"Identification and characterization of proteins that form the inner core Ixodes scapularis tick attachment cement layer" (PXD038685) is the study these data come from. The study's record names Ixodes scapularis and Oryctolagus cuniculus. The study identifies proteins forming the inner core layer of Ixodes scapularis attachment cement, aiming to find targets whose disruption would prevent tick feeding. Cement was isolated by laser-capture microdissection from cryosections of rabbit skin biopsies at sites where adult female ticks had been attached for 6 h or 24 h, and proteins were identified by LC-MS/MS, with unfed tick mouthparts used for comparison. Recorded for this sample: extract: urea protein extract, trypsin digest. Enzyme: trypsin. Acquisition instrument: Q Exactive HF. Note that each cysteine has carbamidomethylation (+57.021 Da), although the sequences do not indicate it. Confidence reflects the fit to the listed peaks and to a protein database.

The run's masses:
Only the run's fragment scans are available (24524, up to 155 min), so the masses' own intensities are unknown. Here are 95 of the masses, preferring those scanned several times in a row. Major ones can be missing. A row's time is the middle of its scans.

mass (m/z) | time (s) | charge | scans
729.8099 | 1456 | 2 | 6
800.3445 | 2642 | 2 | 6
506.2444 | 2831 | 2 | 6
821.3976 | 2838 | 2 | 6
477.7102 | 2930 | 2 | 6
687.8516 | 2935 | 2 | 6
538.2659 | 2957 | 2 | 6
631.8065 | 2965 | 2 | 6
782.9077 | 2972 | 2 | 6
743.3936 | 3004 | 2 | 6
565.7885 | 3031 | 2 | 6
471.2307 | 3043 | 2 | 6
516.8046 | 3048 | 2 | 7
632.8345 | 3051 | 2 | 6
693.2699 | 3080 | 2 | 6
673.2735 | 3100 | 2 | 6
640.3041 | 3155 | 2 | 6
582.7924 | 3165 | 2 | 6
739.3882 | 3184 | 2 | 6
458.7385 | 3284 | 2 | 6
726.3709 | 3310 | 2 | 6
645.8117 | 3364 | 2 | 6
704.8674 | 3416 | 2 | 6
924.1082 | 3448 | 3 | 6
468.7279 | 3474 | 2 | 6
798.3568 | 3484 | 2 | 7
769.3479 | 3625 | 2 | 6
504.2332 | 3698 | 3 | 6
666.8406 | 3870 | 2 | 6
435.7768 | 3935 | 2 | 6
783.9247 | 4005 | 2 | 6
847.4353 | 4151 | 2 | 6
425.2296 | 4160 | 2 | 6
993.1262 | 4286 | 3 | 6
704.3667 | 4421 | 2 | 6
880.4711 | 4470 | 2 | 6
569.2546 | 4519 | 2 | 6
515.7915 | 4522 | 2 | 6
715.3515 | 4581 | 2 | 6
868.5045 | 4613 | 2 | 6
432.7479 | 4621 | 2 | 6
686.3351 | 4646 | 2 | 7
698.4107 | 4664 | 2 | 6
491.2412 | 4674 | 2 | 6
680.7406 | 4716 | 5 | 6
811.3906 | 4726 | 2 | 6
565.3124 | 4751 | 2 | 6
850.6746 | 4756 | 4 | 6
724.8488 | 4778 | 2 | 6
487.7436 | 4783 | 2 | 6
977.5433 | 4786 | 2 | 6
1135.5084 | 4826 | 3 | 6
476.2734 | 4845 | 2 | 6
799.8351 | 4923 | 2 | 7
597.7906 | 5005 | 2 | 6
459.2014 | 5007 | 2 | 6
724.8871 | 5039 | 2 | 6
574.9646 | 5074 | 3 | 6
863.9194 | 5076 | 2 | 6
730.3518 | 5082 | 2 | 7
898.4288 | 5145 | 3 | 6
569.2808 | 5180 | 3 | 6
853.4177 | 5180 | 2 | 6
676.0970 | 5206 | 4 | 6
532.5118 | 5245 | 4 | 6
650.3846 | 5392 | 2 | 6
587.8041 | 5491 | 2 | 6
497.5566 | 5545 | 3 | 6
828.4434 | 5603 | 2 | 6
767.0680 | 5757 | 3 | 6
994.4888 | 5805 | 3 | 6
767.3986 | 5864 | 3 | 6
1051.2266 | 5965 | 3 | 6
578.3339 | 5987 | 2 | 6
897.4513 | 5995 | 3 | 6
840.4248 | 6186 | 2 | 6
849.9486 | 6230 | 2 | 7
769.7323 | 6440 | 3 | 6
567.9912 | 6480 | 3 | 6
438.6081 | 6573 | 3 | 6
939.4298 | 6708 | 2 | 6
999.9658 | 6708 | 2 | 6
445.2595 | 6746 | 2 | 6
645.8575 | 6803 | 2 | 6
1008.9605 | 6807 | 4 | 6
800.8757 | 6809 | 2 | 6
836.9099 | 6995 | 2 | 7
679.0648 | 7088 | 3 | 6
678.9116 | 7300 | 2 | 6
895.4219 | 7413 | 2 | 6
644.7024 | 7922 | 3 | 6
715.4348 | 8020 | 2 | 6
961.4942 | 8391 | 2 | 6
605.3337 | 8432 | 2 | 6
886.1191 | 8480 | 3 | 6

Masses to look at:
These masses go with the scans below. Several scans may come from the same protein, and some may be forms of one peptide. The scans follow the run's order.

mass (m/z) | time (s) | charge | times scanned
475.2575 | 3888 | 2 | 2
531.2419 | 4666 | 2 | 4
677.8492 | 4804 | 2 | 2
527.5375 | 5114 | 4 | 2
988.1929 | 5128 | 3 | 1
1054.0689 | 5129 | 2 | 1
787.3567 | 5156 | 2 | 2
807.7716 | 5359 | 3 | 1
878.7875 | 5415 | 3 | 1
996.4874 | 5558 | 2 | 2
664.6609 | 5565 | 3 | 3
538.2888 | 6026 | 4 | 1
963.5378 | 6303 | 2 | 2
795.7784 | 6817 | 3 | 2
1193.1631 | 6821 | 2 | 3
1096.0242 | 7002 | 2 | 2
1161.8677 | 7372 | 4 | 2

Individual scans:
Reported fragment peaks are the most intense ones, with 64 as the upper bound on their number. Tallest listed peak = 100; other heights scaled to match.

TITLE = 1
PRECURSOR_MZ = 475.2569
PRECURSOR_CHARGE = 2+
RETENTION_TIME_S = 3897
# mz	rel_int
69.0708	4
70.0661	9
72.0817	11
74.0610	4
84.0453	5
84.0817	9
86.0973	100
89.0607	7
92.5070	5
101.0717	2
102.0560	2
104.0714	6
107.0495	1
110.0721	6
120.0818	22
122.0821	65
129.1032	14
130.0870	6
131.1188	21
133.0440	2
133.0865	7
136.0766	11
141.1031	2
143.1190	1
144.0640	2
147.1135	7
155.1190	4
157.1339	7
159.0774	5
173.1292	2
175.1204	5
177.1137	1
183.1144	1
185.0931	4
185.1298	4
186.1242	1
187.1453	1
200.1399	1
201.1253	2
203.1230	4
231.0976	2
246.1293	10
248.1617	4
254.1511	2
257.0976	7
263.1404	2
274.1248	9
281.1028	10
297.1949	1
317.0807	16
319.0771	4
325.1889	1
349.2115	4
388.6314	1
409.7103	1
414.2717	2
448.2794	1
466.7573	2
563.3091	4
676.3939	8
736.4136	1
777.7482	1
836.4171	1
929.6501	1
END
Suggested sequence: ICLDVTTK (confidence 0.99)
Source protein: Hemelipoglycoprotein, putative (IscW_ISCW012424, B7QGE3)
Identified fragments: 72.0817 imm V; 74.0610 imm T; 84.0817 imm K-NH3; 86.0973 imm L/I; 129.1032 y1-H2O; 130.0870 y1-NH3; 133.0440 imm C(cam); 147.1135 y1; 246.1293 a2; 248.1617 y2; 274.1248 b2; 349.2115 y3; 409.7103 y7-H2O²⁺; 448.2794 y4; 563.3091 y5; 676.3939 y6; 836.4171 y7

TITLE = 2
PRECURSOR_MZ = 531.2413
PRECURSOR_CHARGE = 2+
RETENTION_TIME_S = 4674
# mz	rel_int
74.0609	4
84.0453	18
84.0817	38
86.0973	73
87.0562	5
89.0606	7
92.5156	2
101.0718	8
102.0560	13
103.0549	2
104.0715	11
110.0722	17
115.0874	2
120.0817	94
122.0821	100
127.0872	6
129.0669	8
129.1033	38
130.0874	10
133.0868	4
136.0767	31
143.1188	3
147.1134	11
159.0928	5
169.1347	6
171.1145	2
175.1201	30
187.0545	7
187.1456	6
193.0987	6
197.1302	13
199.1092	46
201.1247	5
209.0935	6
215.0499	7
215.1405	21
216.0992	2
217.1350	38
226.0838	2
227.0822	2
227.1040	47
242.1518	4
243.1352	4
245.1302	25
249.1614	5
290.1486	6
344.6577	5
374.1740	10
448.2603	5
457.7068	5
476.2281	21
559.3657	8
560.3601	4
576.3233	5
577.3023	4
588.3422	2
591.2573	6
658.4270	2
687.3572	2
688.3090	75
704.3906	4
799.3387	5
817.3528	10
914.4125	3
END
Suggested sequence: FPEPDWDR (confidence 0.99)
Source protein: Hemelipoglycoprotein, putative (IscW_ISCW012424, B7QGE3)
Identified fragments: 84.0453 imm E-H2O; 102.0560 imm E; 120.0817 imm F; 159.0928 imm W; 175.1201 y1; 217.1350 a2; 245.1302 b2; 290.1486 y2; 344.6577 y5²⁺; 374.1740 b3; 457.7068 y7²⁺; 476.2281 y3; 591.2573 y4; 688.3090 y5; 799.3387 y6-H2O; 817.3528 y6; 914.4125 y7

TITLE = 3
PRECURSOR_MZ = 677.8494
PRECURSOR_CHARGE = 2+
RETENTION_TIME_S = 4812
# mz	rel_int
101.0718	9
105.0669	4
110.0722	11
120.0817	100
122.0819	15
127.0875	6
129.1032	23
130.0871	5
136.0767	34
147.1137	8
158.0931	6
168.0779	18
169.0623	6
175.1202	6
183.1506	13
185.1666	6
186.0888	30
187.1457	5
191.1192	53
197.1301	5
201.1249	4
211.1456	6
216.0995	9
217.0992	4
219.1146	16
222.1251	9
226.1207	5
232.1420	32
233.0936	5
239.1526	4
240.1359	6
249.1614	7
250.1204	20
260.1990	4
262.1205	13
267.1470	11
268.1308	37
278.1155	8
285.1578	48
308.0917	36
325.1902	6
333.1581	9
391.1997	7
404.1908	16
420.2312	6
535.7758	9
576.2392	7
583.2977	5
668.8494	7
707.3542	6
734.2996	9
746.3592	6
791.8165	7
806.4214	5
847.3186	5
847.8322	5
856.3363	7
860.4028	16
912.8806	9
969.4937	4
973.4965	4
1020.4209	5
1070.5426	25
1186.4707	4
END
Suggested sequence: QGVPLNYYCIK (confidence 0.99)
Source protein: Hemelipoglycoprotein, putative (IscW_ISCW012424, B7QGE3)
Identified fragments: 101.0718 a1; 129.1032 y1-H2O; 130.0871 y1-NH3; 136.0767 imm Y; 147.1137 y1; 158.0931 a2; 168.0779 b2-H2O; 169.0623 b2-NH3; 186.0888 b2; 260.1990 y2; 267.1470 b3-H2O; 268.1308 b3-NH3; 285.1578 b3; 325.1902 internal PLN; 391.1997 internal LNY; 420.2312 y3; 535.7758 y8²⁺; 583.2977 y4; 668.8494 prec-H2O²⁺; 746.3592 y5; 860.4028 y6; 973.4965 y7; 1070.5426 y8

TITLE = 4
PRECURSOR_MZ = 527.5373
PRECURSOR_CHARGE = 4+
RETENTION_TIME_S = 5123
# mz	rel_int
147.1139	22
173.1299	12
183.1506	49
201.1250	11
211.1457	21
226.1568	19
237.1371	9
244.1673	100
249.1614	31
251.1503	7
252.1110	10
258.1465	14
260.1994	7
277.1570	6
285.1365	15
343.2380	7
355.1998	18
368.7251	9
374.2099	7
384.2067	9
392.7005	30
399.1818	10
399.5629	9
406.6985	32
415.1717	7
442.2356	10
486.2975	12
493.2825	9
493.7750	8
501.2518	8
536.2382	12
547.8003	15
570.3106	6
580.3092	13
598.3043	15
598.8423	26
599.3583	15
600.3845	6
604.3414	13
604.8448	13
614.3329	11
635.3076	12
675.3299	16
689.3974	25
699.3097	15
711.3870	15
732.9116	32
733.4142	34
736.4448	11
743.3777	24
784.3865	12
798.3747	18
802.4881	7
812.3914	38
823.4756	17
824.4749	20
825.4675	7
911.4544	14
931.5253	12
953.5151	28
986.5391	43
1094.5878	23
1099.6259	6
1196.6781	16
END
Suggested sequence: IYNHFHVPIYSHLLEPK (confidence 0.99)
Source protein: Hemelipoglycoprotein, putative (IscW_ISCW012424, B7QGE3)
Identified fragments: 147.1139 y1; 226.1568 y2-H2O; 244.1673 y2; 249.1614 a2; 277.1570 b2; 355.1998 y3-H2O; 368.7251 y6²⁺; 374.2099 internal PIY; 384.2067 internal FHV; 399.1818 internal NHF; 399.5629 y10³⁺; 406.6985 b6²⁺; 486.2975 y4; 493.2825 internal HLLE; 493.7750 y8²⁺; 501.2518 internal IYSH; 536.2382 internal NHFH; 598.3043 internal PIYSH; 598.8423 y10²⁺; 675.3299 b5; 711.3870 internal PIYSHL; 736.4448 y6; 812.3914 b6; 823.4756 y7; 911.4544 b7; 986.5391 y8; 1099.6259 y9; 1196.6781 y10

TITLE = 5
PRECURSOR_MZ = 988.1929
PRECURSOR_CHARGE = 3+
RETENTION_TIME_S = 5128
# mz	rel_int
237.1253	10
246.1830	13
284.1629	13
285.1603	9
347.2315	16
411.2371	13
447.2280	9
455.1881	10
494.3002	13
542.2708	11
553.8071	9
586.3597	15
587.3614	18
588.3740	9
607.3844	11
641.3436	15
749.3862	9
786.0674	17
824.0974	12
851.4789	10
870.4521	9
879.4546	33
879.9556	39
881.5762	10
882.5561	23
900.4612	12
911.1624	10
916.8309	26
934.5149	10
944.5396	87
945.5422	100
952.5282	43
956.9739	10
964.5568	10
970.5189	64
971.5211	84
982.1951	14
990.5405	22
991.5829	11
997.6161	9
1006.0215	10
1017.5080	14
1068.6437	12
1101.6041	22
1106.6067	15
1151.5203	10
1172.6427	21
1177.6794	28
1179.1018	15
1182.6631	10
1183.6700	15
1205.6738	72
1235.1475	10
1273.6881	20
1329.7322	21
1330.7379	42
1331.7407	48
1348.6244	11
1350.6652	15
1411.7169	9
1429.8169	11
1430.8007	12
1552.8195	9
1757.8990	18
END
Suggested sequence: VDGNRVPLTPGVPYSHTAHEVELFTVK (confidence 0.99)
Source protein: Hemelipoglycoprotein, putative (IscW_ISCW012424, B7QGE3)
Identified fragments: 246.1830 y2; 347.2315 y3; 447.2280 internal VPYS; 494.3002 y4; 542.2708 b5; 553.8071 b11²⁺; 607.3844 y5; 641.3436 b6; 749.3862 y13²⁺; 851.4789 b8; 870.4521 y15-H2O²⁺; 879.4546 y15²⁺; 879.9556 y15²⁺ isotope; 916.8309 y25³⁺; 934.5149 b9-H2O; 952.5282 b9; 982.1951 prec-H2O³⁺; 1006.0215 y18²⁺; 1101.6041 y9; 1106.6067 b11; 1172.6427 y10; 1177.6794 a12; 1205.6738 b12; 1235.1475 b23²⁺; 1273.6881 y11; 1552.8195 b15; 1757.8990 y15

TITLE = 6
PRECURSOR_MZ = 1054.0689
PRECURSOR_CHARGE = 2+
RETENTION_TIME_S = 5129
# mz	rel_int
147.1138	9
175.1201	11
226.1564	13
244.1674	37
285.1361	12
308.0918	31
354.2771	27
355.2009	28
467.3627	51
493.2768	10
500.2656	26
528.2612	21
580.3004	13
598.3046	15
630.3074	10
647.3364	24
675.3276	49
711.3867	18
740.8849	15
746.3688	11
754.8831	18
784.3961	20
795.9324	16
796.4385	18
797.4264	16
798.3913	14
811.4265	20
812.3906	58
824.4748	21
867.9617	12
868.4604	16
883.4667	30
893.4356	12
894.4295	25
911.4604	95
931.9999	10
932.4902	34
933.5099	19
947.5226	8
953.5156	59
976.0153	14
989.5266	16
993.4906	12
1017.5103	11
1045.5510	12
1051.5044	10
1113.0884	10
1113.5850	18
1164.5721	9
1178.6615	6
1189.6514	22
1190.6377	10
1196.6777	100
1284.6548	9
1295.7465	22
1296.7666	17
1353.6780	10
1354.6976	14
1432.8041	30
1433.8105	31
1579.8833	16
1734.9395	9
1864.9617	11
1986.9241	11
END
The same neutral mass as scan 4, in a different charge state and at about the same time. Recurring here: that scan's b5, b6, b7, y1, y2 and y10.
Suggested sequence: IYNHFHVPIYSHLLEPK (confidence 0.99)
Source protein: Hemelipoglycoprotein, putative (IscW_ISCW012424, B7QGE3)
Identified fragments: 147.1138 y1; 226.1564 y2-H2O; 244.1674 y2; 285.1361 internal HF; 355.2009 y3-H2O; 500.2656 a4; 528.2612 b4; 598.3046 internal PIYSH; 647.3364 a5; 675.3276 b5; 711.3867 internal PIYSHL; 746.3688 b12-NH3²⁺; 754.8831 b12²⁺; 784.3961 a6; 811.4265 b13²⁺; 812.3906 b6; 867.9617 b14²⁺; 868.4604 b14²⁺ isotope; 883.4667 a7; 894.4295 b7-NH3; 911.4604 b7; 932.4902 b15²⁺; 1045.5510 prec-NH3²⁺; 1178.6615 y10-H2O; 1196.6777 y10; 1284.6548 b10; 1295.7465 y11; 1353.6780 b11-H2O; 1432.8041 y12; 1433.8105 y12 isotope; 1579.8833 y13; 1734.9395 b14

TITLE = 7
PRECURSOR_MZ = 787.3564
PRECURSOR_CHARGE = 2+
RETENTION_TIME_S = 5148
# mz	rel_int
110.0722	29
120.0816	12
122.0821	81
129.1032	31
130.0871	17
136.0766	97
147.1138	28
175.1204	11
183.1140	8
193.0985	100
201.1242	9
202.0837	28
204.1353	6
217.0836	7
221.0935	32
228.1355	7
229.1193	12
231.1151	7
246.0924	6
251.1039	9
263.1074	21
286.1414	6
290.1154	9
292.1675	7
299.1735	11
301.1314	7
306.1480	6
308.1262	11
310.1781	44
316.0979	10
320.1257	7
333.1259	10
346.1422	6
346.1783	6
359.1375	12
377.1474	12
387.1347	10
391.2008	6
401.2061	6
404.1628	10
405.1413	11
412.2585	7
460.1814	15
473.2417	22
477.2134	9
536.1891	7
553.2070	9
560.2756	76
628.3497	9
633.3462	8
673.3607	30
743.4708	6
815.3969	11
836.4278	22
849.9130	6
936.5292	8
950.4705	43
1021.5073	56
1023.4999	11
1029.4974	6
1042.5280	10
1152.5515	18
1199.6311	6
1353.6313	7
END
Suggested sequence: GYSNMANYISYYK (confidence 0.99)
Source protein: Hemelipoglycoprotein, putative (IscW_ISCW012424, B7QGE3)
Identified fragments: 129.1032 y1-H2O; 130.0871 y1-NH3; 136.0766 imm Y; 147.1138 y1; 183.1140 internal IS-H2O; 193.0985 a2; 201.1242 internal IS; 202.0837 internal SN; 221.0935 b2; 246.0924 internal NM; 251.1039 internal YS; 290.1154 b3-H2O; 292.1675 y2-H2O; 308.1262 b3; 310.1781 y2; 333.1259 internal SNM; 391.2008 internal NYI; 404.1628 b4-H2O; 405.1413 b4-NH3; 473.2417 y3; 536.1891 b5-NH3; 553.2070 b5; 560.2756 y4; 673.3607 y5; 836.4278 y6; 950.4705 y7; 1021.5073 y8; 1152.5515 y9; 1353.6313 y11

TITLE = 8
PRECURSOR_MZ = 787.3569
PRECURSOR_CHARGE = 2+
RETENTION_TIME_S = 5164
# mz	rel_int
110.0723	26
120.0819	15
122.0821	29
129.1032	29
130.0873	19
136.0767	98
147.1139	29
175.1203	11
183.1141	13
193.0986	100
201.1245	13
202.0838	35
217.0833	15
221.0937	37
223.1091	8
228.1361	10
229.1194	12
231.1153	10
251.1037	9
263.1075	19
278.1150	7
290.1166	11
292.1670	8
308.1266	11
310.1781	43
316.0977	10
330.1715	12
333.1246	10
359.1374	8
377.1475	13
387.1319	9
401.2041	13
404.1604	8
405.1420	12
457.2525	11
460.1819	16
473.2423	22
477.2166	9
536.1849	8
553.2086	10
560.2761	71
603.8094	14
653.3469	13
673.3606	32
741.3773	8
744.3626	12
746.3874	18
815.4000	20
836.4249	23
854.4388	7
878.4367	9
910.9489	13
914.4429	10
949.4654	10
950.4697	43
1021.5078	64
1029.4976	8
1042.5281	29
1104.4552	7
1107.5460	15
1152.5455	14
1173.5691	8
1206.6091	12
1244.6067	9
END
The same precursor as scan 7 and at about the same time. Shared peaks include that scan's y2, y3, y4, y5, y6, y7, y8 and y9.
Suggested sequence: GYSNMANYISYYK (confidence 0.99)
Source protein: Hemelipoglycoprotein, putative (IscW_ISCW012424, B7QGE3)
Identified fragments: 129.1032 y1-H2O; 130.0873 y1-NH3; 136.0767 imm Y; 147.1139 y1; 183.1141 internal IS-H2O; 193.0986 a2; 201.1245 internal IS; 202.0838 internal SN; 221.0937 b2; 223.1091 internal YS-CO; 251.1037 internal YS; 278.1150 internal NY; 290.1166 b3-H2O; 292.1670 y2-H2O; 308.1266 b3; 310.1781 y2; 333.1246 internal SNM; 404.1604 b4-H2O; 405.1420 b4-NH3; 473.2423 y3; 536.1849 b5-NH3; 553.2086 b5; 560.2761 y4; 673.3606 y5; 836.4249 y6; 950.4697 y7; 1021.5078 y8; 1152.5455 y9

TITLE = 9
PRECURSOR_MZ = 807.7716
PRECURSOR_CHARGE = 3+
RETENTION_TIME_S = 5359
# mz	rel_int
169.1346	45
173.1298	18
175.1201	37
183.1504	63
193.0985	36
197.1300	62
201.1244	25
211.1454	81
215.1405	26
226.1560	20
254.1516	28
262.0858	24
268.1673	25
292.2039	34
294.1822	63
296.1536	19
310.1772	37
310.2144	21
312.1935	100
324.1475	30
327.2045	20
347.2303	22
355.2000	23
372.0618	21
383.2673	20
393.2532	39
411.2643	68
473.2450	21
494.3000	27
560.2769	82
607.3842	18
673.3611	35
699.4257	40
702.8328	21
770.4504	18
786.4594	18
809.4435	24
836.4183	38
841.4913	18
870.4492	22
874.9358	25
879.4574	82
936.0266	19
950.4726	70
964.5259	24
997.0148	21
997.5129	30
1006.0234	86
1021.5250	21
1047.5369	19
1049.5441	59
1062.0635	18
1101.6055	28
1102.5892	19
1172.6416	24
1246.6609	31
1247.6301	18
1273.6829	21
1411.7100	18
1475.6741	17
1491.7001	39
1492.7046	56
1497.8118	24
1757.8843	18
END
Compared with scan 5, this peptide measures about 541.26 Da lighter. Shared peaks include scan 5's y4, y5, y9, y10, y11, y15, y15²⁺ and y18²⁺. Moved by the same mass: that scan's b8 to 310.2144 (b3 here), b9 to 411.2643 (b4 here).
Suggested sequence: VPLTPGVPYSHTAHEVELFTVK (confidence 0.99)
Source protein: Hemelipoglycoprotein, putative (IscW_ISCW012424, B7QGE3)
Identified fragments: 169.1346 a2; 197.1300 b2; 254.1516 internal PGV; 292.2039 b3-H2O; 294.1822 internal PLT-H2O; 310.2144 b3; 312.1935 internal PLT; 347.2303 y3; 355.2000 internal TPGV; 383.2673 a4; 393.2532 b4-H2O; 411.2643 b4; 494.3000 y4; 607.3842 y5; 870.4492 y15-H2O²⁺; 879.4574 y15²⁺; 964.5259 y8; 997.0148 y18-H2O²⁺; 997.5129 y18-NH3²⁺; 1006.0234 y18²⁺; 1047.5369 y19-H2O²⁺; 1101.6055 y9; 1172.6416 y10; 1273.6829 y11; 1757.8843 y15

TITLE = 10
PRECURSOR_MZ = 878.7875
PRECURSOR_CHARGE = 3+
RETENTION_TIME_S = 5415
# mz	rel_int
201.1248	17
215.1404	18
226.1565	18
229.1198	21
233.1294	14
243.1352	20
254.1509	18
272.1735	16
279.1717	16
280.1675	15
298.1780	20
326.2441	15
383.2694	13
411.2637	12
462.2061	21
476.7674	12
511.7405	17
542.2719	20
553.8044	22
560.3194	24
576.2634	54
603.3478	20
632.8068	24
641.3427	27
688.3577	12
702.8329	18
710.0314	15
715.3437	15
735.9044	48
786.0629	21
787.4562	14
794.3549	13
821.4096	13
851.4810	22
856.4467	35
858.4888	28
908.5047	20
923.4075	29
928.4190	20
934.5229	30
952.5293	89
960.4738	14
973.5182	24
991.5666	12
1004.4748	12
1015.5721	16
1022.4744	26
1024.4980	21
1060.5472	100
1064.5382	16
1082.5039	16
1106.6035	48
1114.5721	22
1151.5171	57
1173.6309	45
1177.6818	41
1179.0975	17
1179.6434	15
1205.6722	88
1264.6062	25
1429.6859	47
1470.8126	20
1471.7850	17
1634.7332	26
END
Relative to scan 5, this peptide measures about 328.22 Da lighter. Recurring here: scan 5's b5, b6, b8, b9, b11, b11²⁺ and b12. Moved by the same mass, divided by the ion's charge: scan 5's y5 to 279.1717 (y2 here), y15 to 1429.6859 (y12 here), y15²⁺ to 715.3437 (y12²⁺ here).
Suggested sequence: VDGNRVPLTPGVPYSHTAHEVELF (confidence 0.90)
Source protein: Hemelipoglycoprotein, putative (IscW_ISCW012424, B7QGE3)
Identified fragments: 254.1509 internal PGV; 279.1717 y2; 411.2637 internal VPLT; 476.7674 b9²⁺; 542.2719 b5; 553.8044 b11²⁺; 641.3427 b6; 715.3437 y12²⁺; 851.4810 b8; 934.5229 b9-H2O; 952.5293 b9; 1064.5382 b20²⁺; 1106.6035 b11; 1177.6818 a12; 1205.6722 b12; 1429.6859 y12

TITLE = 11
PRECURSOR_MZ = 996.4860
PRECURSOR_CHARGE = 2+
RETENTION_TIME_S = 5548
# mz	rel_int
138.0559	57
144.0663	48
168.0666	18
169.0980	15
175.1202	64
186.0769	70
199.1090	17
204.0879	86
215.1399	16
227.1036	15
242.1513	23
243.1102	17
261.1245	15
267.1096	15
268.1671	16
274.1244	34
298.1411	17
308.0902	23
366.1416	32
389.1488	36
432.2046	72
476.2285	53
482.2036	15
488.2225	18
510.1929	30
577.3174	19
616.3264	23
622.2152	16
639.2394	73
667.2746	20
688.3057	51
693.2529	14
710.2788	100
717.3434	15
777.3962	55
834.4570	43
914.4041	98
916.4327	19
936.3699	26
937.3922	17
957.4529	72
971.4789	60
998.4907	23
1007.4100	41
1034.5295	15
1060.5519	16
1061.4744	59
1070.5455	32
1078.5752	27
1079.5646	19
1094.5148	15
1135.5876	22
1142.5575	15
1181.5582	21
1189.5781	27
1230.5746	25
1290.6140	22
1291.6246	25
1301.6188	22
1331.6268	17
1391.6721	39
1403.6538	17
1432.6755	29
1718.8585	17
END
Compared with scan 2, this peptide measures about 930.49 Da heavier. Recurring here: scan 2's y1, y3, y5 and y7.
Suggested sequence: ICLDVTTKFPEPDWDR (confidence 0.98)
Source protein: Hemelipoglycoprotein, putative (IscW_ISCW012424, B7QGE3)
Identified fragments: 175.1202 y1; 274.1244 b2; 389.1488 internal CLD; 476.2285 y3; 488.2225 internal CLDV; 688.3057 y5; 914.4041 y7; 1060.5519 b9-H2O; 1061.4744 y8; 1078.5752 b9; 1189.5781 y9; 1290.6140 y10; 1291.6246 y10 isotope; 1391.6721 y11; 1718.8585 y14

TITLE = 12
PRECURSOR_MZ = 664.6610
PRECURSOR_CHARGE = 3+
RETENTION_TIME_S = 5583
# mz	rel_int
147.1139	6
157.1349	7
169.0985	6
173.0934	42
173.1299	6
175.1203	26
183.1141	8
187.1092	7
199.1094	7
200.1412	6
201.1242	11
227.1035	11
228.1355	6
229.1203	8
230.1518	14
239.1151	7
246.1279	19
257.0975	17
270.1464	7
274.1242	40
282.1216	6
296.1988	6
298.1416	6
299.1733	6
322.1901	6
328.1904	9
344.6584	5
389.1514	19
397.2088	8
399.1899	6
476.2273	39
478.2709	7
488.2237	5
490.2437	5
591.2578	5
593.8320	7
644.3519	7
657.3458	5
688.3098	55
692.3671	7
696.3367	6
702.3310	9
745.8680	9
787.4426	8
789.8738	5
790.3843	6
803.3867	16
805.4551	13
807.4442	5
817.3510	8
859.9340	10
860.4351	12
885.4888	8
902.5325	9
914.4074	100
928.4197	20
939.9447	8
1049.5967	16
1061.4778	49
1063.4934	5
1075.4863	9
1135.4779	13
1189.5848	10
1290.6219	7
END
Same neutral mass as scan 11, in a different charge state. Recurring here: that scan's b2, y1, y3, y5, y7, y8, y9 and y10.
Suggested sequence: ICLDVTTKFPEPDWDR (confidence 0.99)
Source protein: Hemelipoglycoprotein, putative (IscW_ISCW012424, B7QGE3)
Identified fragments: 173.1299 internal VT-CO; 175.1203 y1; 183.1141 internal VT-H2O; 199.1094 internal PE-CO; 201.1242 internal VT; 227.1035 internal PE; 229.1203 internal LD; 230.1518 internal TK; 246.1279 a2; 274.1242 b2; 328.1904 internal LDV; 344.6584 y5²⁺; 389.1514 internal CLD; 476.2273 y3; 478.2709 internal TTKF; 488.2237 internal CLDV; 591.2578 y4; 688.3098 y5; 696.3367 y11²⁺; 745.8680 y12²⁺; 817.3510 y6; 859.9340 y14²⁺; 860.4351 y14²⁺ isotope; 914.4074 y7; 939.9447 y15²⁺; 1061.4778 y8; 1189.5848 y9; 1290.6219 y10

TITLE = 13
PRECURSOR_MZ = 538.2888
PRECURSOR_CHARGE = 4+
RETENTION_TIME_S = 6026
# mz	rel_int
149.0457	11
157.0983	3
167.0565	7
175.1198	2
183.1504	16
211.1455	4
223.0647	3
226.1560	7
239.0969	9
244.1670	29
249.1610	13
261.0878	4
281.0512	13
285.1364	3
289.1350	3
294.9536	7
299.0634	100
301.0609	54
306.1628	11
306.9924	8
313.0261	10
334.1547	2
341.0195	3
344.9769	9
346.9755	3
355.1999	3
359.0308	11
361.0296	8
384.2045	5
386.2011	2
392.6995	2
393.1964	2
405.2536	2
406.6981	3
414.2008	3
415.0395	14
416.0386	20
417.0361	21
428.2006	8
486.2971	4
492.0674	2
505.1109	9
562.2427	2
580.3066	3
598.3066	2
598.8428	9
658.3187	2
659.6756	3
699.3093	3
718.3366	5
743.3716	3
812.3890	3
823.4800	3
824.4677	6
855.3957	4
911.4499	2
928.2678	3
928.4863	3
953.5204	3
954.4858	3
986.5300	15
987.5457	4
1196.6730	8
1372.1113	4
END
Relative to scan 6, this peptide measures about 43.00 Da heavier. Recurring here: scan 6's y2 and y10. Shifted by that mass: scan 6's b5 to 718.3366, b6 to 855.3957.
Suggested sequence: [+43.0058]-IYNHFHVPIYSHLLEPK (confidence 0.80)
Source protein: Hemelipoglycoprotein, putative (IscW_ISCW012424, B7QGE3), if the peptide is right
Identified fragments: 157.0983 b1; 226.1560 y2-H2O; 244.1670 y2; 355.1999 y3-H2O; 428.2006 b6²⁺; 486.2971 y4; 598.8428 y10²⁺; 718.3366 b5; 823.4800 y7; 855.3957 b6; 986.5300 y8; 1196.6730 y10

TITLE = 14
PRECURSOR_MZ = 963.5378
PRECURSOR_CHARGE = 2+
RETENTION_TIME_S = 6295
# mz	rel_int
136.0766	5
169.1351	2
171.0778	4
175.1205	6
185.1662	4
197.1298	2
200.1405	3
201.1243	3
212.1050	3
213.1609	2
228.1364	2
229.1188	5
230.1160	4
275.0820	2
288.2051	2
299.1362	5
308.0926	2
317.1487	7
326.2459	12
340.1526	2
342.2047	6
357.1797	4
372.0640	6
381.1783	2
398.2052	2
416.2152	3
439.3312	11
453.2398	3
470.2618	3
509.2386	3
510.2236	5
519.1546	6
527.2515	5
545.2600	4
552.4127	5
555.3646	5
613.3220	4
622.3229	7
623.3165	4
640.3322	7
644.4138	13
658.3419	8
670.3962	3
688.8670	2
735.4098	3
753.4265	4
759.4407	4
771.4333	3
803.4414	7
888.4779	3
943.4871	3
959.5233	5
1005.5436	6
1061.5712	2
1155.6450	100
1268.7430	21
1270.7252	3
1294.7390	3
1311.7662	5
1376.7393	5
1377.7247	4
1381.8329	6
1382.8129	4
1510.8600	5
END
Suggested sequence: STQVELLPVAEDSGLVLR (confidence 0.99)
Source protein: Hemelipoglycoprotein, putative (IscW_ISCW012424, B7QGE3)
Identified fragments: 169.1351 internal PV-CO; 171.0778 b2-H2O; 175.1205 y1; 185.1662 internal LV-CO; 197.1298 internal PV; 200.1405 internal QV-CO; 201.1243 internal VE-CO; 212.1050 internal TQ-H2O; 213.1609 internal LV; 228.1364 internal QV; 229.1188 internal VE; 230.1160 internal TQ; 288.2051 y2; 299.1362 b3-H2O; 317.1487 b3; 326.2459 internal LVL; 342.2047 internal VEL; 357.1797 internal QVE; 398.2052 b4-H2O; 416.2152 b4; 470.2618 internal QVEL; 527.2515 b5-H2O; 545.2600 b5; 640.3322 b6-H2O; 644.4138 y6; 658.3419 b6; 753.4265 b7-H2O; 759.4407 y7; 771.4333 b7; 888.4779 y8; 959.5233 y9; 1155.6450 y11; 1510.8600 y14

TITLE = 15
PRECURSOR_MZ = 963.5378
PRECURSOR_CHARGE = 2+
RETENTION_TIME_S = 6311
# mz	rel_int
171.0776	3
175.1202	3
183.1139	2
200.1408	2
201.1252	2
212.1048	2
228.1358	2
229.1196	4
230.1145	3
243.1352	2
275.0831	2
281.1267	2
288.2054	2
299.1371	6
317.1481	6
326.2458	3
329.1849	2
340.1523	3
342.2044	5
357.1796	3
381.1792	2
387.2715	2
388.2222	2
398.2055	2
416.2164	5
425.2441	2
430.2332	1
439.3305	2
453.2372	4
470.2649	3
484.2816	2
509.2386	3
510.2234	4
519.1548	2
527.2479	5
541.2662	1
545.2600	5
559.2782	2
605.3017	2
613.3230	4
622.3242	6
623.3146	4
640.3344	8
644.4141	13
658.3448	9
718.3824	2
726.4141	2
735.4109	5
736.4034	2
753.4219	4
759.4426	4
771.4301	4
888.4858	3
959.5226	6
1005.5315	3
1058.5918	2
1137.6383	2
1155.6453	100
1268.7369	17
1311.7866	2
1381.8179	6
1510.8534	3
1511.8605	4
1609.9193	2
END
Same precursor as scan 14 and at about the same time. The peaks in common include that scan's y1, y2, y6, y7, y8, y9, y11 and y14.
Suggested sequence: STQVELLPVAEDSGLVLR (confidence 0.99)
Source protein: Hemelipoglycoprotein, putative (IscW_ISCW012424, B7QGE3)
Identified fragments: 171.0776 b2-H2O; 175.1202 y1; 200.1408 internal QV-CO; 201.1252 internal VE-CO; 212.1048 internal TQ-H2O; 228.1358 internal QV; 229.1196 internal VE; 230.1145 internal TQ; 243.1352 internal EL; 288.2054 y2; 299.1371 b3-H2O; 317.1481 b3; 326.2458 internal LVL; 329.1849 internal TQV; 342.2044 internal VEL; 357.1796 internal QVE; 387.2715 y3; 388.2222 a4; 398.2055 b4-H2O; 416.2164 b4; 470.2649 internal QVEL; 527.2479 b5-H2O; 545.2600 b5; 640.3344 b6-H2O; 644.4141 y6; 658.3448 b6; 753.4219 b7-H2O; 759.4426 y7; 771.4301 b7; 888.4858 y8; 959.5226 y9; 1058.5918 y10; 1137.6383 y11-H2O; 1155.6453 y11; 1268.7369 y12; 1381.8179 y13; 1510.8534 y14; 1511.8605 y14 isotope; 1609.9193 y15

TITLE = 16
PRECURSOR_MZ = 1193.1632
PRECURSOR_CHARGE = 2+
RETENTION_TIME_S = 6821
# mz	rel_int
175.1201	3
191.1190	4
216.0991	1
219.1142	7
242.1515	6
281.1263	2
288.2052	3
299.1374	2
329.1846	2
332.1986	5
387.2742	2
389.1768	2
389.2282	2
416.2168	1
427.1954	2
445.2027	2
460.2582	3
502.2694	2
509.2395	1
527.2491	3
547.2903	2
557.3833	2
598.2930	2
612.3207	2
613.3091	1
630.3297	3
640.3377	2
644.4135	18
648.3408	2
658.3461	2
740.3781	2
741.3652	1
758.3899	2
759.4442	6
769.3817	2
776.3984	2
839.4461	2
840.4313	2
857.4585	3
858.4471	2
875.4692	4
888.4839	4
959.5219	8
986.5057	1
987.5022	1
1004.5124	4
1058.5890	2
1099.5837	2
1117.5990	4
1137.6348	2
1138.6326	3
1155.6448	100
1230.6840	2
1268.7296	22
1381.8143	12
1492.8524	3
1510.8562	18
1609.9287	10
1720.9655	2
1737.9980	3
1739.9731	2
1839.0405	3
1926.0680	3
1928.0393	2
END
Compared with scan 14, the neutral mass is about 459.25 Da heavier. Recurring here: scan 14's y1, y2, y6, y7, y8, y9, y11 and y14. Moved by the same mass: that scan's b3 to 776.3984 (b7 here), b4 to 875.4692 (b8 here), b5 to 1004.5124 (b9 here), b6 to 1117.5990 (b10 here), b7 to 1230.6840 (b11 here).
Suggested sequence: AFIQSTQVELLPVAEDSGLVLR (confidence 0.99)
Source protein: Hemelipoglycoprotein, putative (IscW_ISCW012424, B7QGE3)
Identified fragments: 175.1201 y1; 191.1190 a2; 216.0991 internal QS; 219.1142 b2; 242.1515 internal IQ; 288.2052 y2; 329.1846 internal IQS; 332.1986 b3; 387.2742 y3; 416.2168 internal STQV; 460.2582 b4; 547.2903 b5; 557.3833 y5; 630.3297 b6-H2O; 644.4135 y6; 648.3408 b6; 758.3899 b7-H2O; 759.4442 y7; 776.3984 b7; 857.4585 b8-H2O; 858.4471 b8-NH3; 875.4692 b8; 888.4839 y8; 959.5219 y9; 986.5057 b9-H2O; 987.5022 b9-H2O isotope; 1004.5124 b9; 1058.5890 y10; 1099.5837 b10-H2O; 1117.5990 b10; 1137.6348 y11-H2O; 1138.6326 y11-H2O isotope; 1155.6448 y11; 1230.6840 b11; 1268.7296 y12; 1381.8143 y13; 1492.8524 y14-H2O; 1510.8562 y14; 1609.9287 y15; 1720.9655 y16-NH3; 1737.9980 y16; 1839.0405 y17; 1926.0680 y18

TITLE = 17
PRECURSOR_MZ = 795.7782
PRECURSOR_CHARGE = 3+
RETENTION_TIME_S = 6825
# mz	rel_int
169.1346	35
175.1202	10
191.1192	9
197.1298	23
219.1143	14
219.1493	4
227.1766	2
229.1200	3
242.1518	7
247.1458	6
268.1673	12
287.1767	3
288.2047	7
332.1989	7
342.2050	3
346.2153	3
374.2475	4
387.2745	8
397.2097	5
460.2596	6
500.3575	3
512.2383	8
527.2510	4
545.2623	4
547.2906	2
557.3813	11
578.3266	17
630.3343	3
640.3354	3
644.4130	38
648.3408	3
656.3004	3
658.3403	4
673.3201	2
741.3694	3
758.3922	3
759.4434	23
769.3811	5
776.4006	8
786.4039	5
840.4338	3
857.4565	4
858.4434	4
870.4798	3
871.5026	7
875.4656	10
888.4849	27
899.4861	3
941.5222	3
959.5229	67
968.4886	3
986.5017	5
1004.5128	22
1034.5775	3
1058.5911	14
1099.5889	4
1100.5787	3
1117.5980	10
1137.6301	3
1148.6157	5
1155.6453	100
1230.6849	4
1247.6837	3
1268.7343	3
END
Same neutral mass as scan 16, at another charge and at about the same time. Shared peaks include that scan's y5, y6, y7, y8, y9, y10, y11 and y12.
Suggested sequence: AFIQSTQVELLPVAEDSGLVLR (confidence 0.99)
Source protein: Hemelipoglycoprotein, putative (IscW_ISCW012424, B7QGE3)
Identified fragments: 169.1346 internal PV-CO; 175.1202 y1; 191.1192 a2; 197.1298 internal PV; 219.1143 b2; 227.1766 internal LL; 229.1200 internal VE; 242.1518 internal IQ; 268.1673 internal PVA; 288.2047 y2; 332.1989 b3; 342.2050 internal VEL; 387.2745 y3; 397.2097 internal PVAE; 460.2596 b4; 500.3575 y4; 512.2383 internal PVAED; 547.2906 b5; 557.3813 y5; 578.3266 y11²⁺; 630.3343 b6-H2O; 644.4130 y6; 648.3408 b6; 758.3922 b7-H2O; 759.4434 y7; 776.4006 b7; 857.4565 b8-H2O; 858.4434 b8-NH3; 870.4798 y8-H2O; 875.4656 b8; 888.4849 y8; 959.5229 y9; 986.5017 b9-H2O; 1004.5128 b9; 1058.5911 y10; 1099.5889 b10-H2O; 1100.5787 b10-NH3; 1117.5980 b10; 1137.6301 y11-H2O; 1155.6453 y11; 1230.6849 b11; 1268.7343 y12

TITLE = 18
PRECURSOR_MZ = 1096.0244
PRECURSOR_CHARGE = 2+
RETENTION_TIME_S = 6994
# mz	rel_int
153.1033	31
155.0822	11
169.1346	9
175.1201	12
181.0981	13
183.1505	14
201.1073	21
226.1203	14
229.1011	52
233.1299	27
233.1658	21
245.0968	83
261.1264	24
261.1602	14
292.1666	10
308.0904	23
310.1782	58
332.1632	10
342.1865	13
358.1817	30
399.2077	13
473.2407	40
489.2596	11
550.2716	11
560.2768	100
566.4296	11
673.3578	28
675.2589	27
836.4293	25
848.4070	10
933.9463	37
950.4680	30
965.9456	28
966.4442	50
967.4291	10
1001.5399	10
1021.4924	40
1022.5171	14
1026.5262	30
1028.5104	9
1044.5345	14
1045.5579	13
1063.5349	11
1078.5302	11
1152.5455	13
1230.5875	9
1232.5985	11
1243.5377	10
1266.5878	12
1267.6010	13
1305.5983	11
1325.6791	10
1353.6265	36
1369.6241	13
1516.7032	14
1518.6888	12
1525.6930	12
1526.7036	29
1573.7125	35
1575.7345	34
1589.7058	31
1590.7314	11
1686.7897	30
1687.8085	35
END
Against scan 8, the neutral mass is about 617.33 Da heavier. The peaks in common include that scan's y2, y3, y4, y5, y6, y7, y8 and y9.
Suggested sequence: IFPM[+15.9949]LGYSNMANYISYYK (confidence 0.99)
Source protein: Hemelipoglycoprotein, putative (IscW_ISCW012424, B7QGE3)
Identified fragments: 233.1658 a2; 261.1602 b2; 292.1666 y2-H2O; 310.1782 y2; 358.1817 internal PM[+15.9949]L; 473.2407 y3; 560.2768 y4; 673.3578 y5; 836.4293 y6; 933.9463 y16-CH4SO²⁺; 950.4680 y7; 965.9456 y16²⁺; 966.4442 y16²⁺ isotope; 1021.4924 y8; 1152.5455 y9; 1266.5878 y10; 1267.6010 y10 isotope; 1353.6265 y11; 1516.7032 y12; 1518.6888 b13; 1573.7125 y13; 1686.7897 y14

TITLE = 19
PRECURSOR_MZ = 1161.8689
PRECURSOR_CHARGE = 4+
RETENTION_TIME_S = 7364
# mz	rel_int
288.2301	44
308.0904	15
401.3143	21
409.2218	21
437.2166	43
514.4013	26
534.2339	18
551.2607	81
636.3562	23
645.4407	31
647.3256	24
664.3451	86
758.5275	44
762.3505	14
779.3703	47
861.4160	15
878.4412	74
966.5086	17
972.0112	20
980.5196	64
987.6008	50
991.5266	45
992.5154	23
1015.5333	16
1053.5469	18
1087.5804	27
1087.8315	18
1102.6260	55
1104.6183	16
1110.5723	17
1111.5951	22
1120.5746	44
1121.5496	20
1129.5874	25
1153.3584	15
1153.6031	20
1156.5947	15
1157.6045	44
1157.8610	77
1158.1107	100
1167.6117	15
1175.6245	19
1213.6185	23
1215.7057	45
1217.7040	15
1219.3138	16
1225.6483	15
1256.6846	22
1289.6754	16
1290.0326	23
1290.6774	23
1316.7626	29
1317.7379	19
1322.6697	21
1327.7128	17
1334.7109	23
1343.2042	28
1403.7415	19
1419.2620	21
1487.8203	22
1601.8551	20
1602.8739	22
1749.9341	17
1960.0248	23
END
Suggested sequence: no reliable match

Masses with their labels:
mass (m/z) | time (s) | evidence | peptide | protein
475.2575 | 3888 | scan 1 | ICLDVTTK | Hemelipoglycoprotein, putative (B7QGE3)
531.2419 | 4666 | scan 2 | FPEPDWDR | Hemelipoglycoprotein, putative (B7QGE3)
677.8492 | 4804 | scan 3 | QGVPLNYYCIK | Hemelipoglycoprotein, putative (B7QGE3)
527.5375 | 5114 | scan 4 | IYNHFHVPIYSHLLEPK | Hemelipoglycoprotein, putative (B7QGE3)
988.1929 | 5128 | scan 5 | VDGNRVPLTPGVPYSHTAHEVELFTVK | Hemelipoglycoprotein, putative (B7QGE3)
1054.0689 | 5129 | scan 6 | IYNHFHVPIYSHLLEPK | Hemelipoglycoprotein, putative (B7QGE3)
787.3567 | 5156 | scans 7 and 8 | GYSNMANYISYYK | Hemelipoglycoprotein, putative (B7QGE3)
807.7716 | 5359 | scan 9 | VPLTPGVPYSHTAHEVELFTVK | Hemelipoglycoprotein, putative (B7QGE3)
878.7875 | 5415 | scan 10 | VDGNRVPLTPGVPYSHTAHEVELF | Hemelipoglycoprotein, putative (B7QGE3)
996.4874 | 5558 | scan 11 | ICLDVTTKFPEPDWDR | Hemelipoglycoprotein, putative (B7QGE3)
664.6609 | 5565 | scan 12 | ICLDVTTKFPEPDWDR | Hemelipoglycoprotein, putative (B7QGE3)
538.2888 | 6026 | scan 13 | [+43.0058]-IYNHFHVPIYSHLLEPK (uncertain) | Hemelipoglycoprotein, putative (B7QGE3), if the peptide is right
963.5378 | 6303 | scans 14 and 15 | STQVELLPVAEDSGLVLR | Hemelipoglycoprotein, putative (B7QGE3)
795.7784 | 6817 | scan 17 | AFIQSTQVELLPVAEDSGLVLR | Hemelipoglycoprotein, putative (B7QGE3)
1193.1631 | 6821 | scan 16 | AFIQSTQVELLPVAEDSGLVLR | Hemelipoglycoprotein, putative (B7QGE3)
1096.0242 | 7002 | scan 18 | IFPM[+15.9949]LGYSNMANYISYYK | Hemelipoglycoprotein, putative (B7QGE3)
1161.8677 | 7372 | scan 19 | unlabelled | -

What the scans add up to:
- Scans 1, 2, 3, 4, 5, 6, 7, 8, 9, 10, 11, 12, 14, 15, 16, 17 and 18: 12 peptides of Hemelipoglycoprotein, putative (IscW_ISCW012424, B7QGE3). These scans cover residues 923-938, 1017-1027, 1107-1141 and 1198-1246 of its 1325 residues. Scan 13 may belong here too.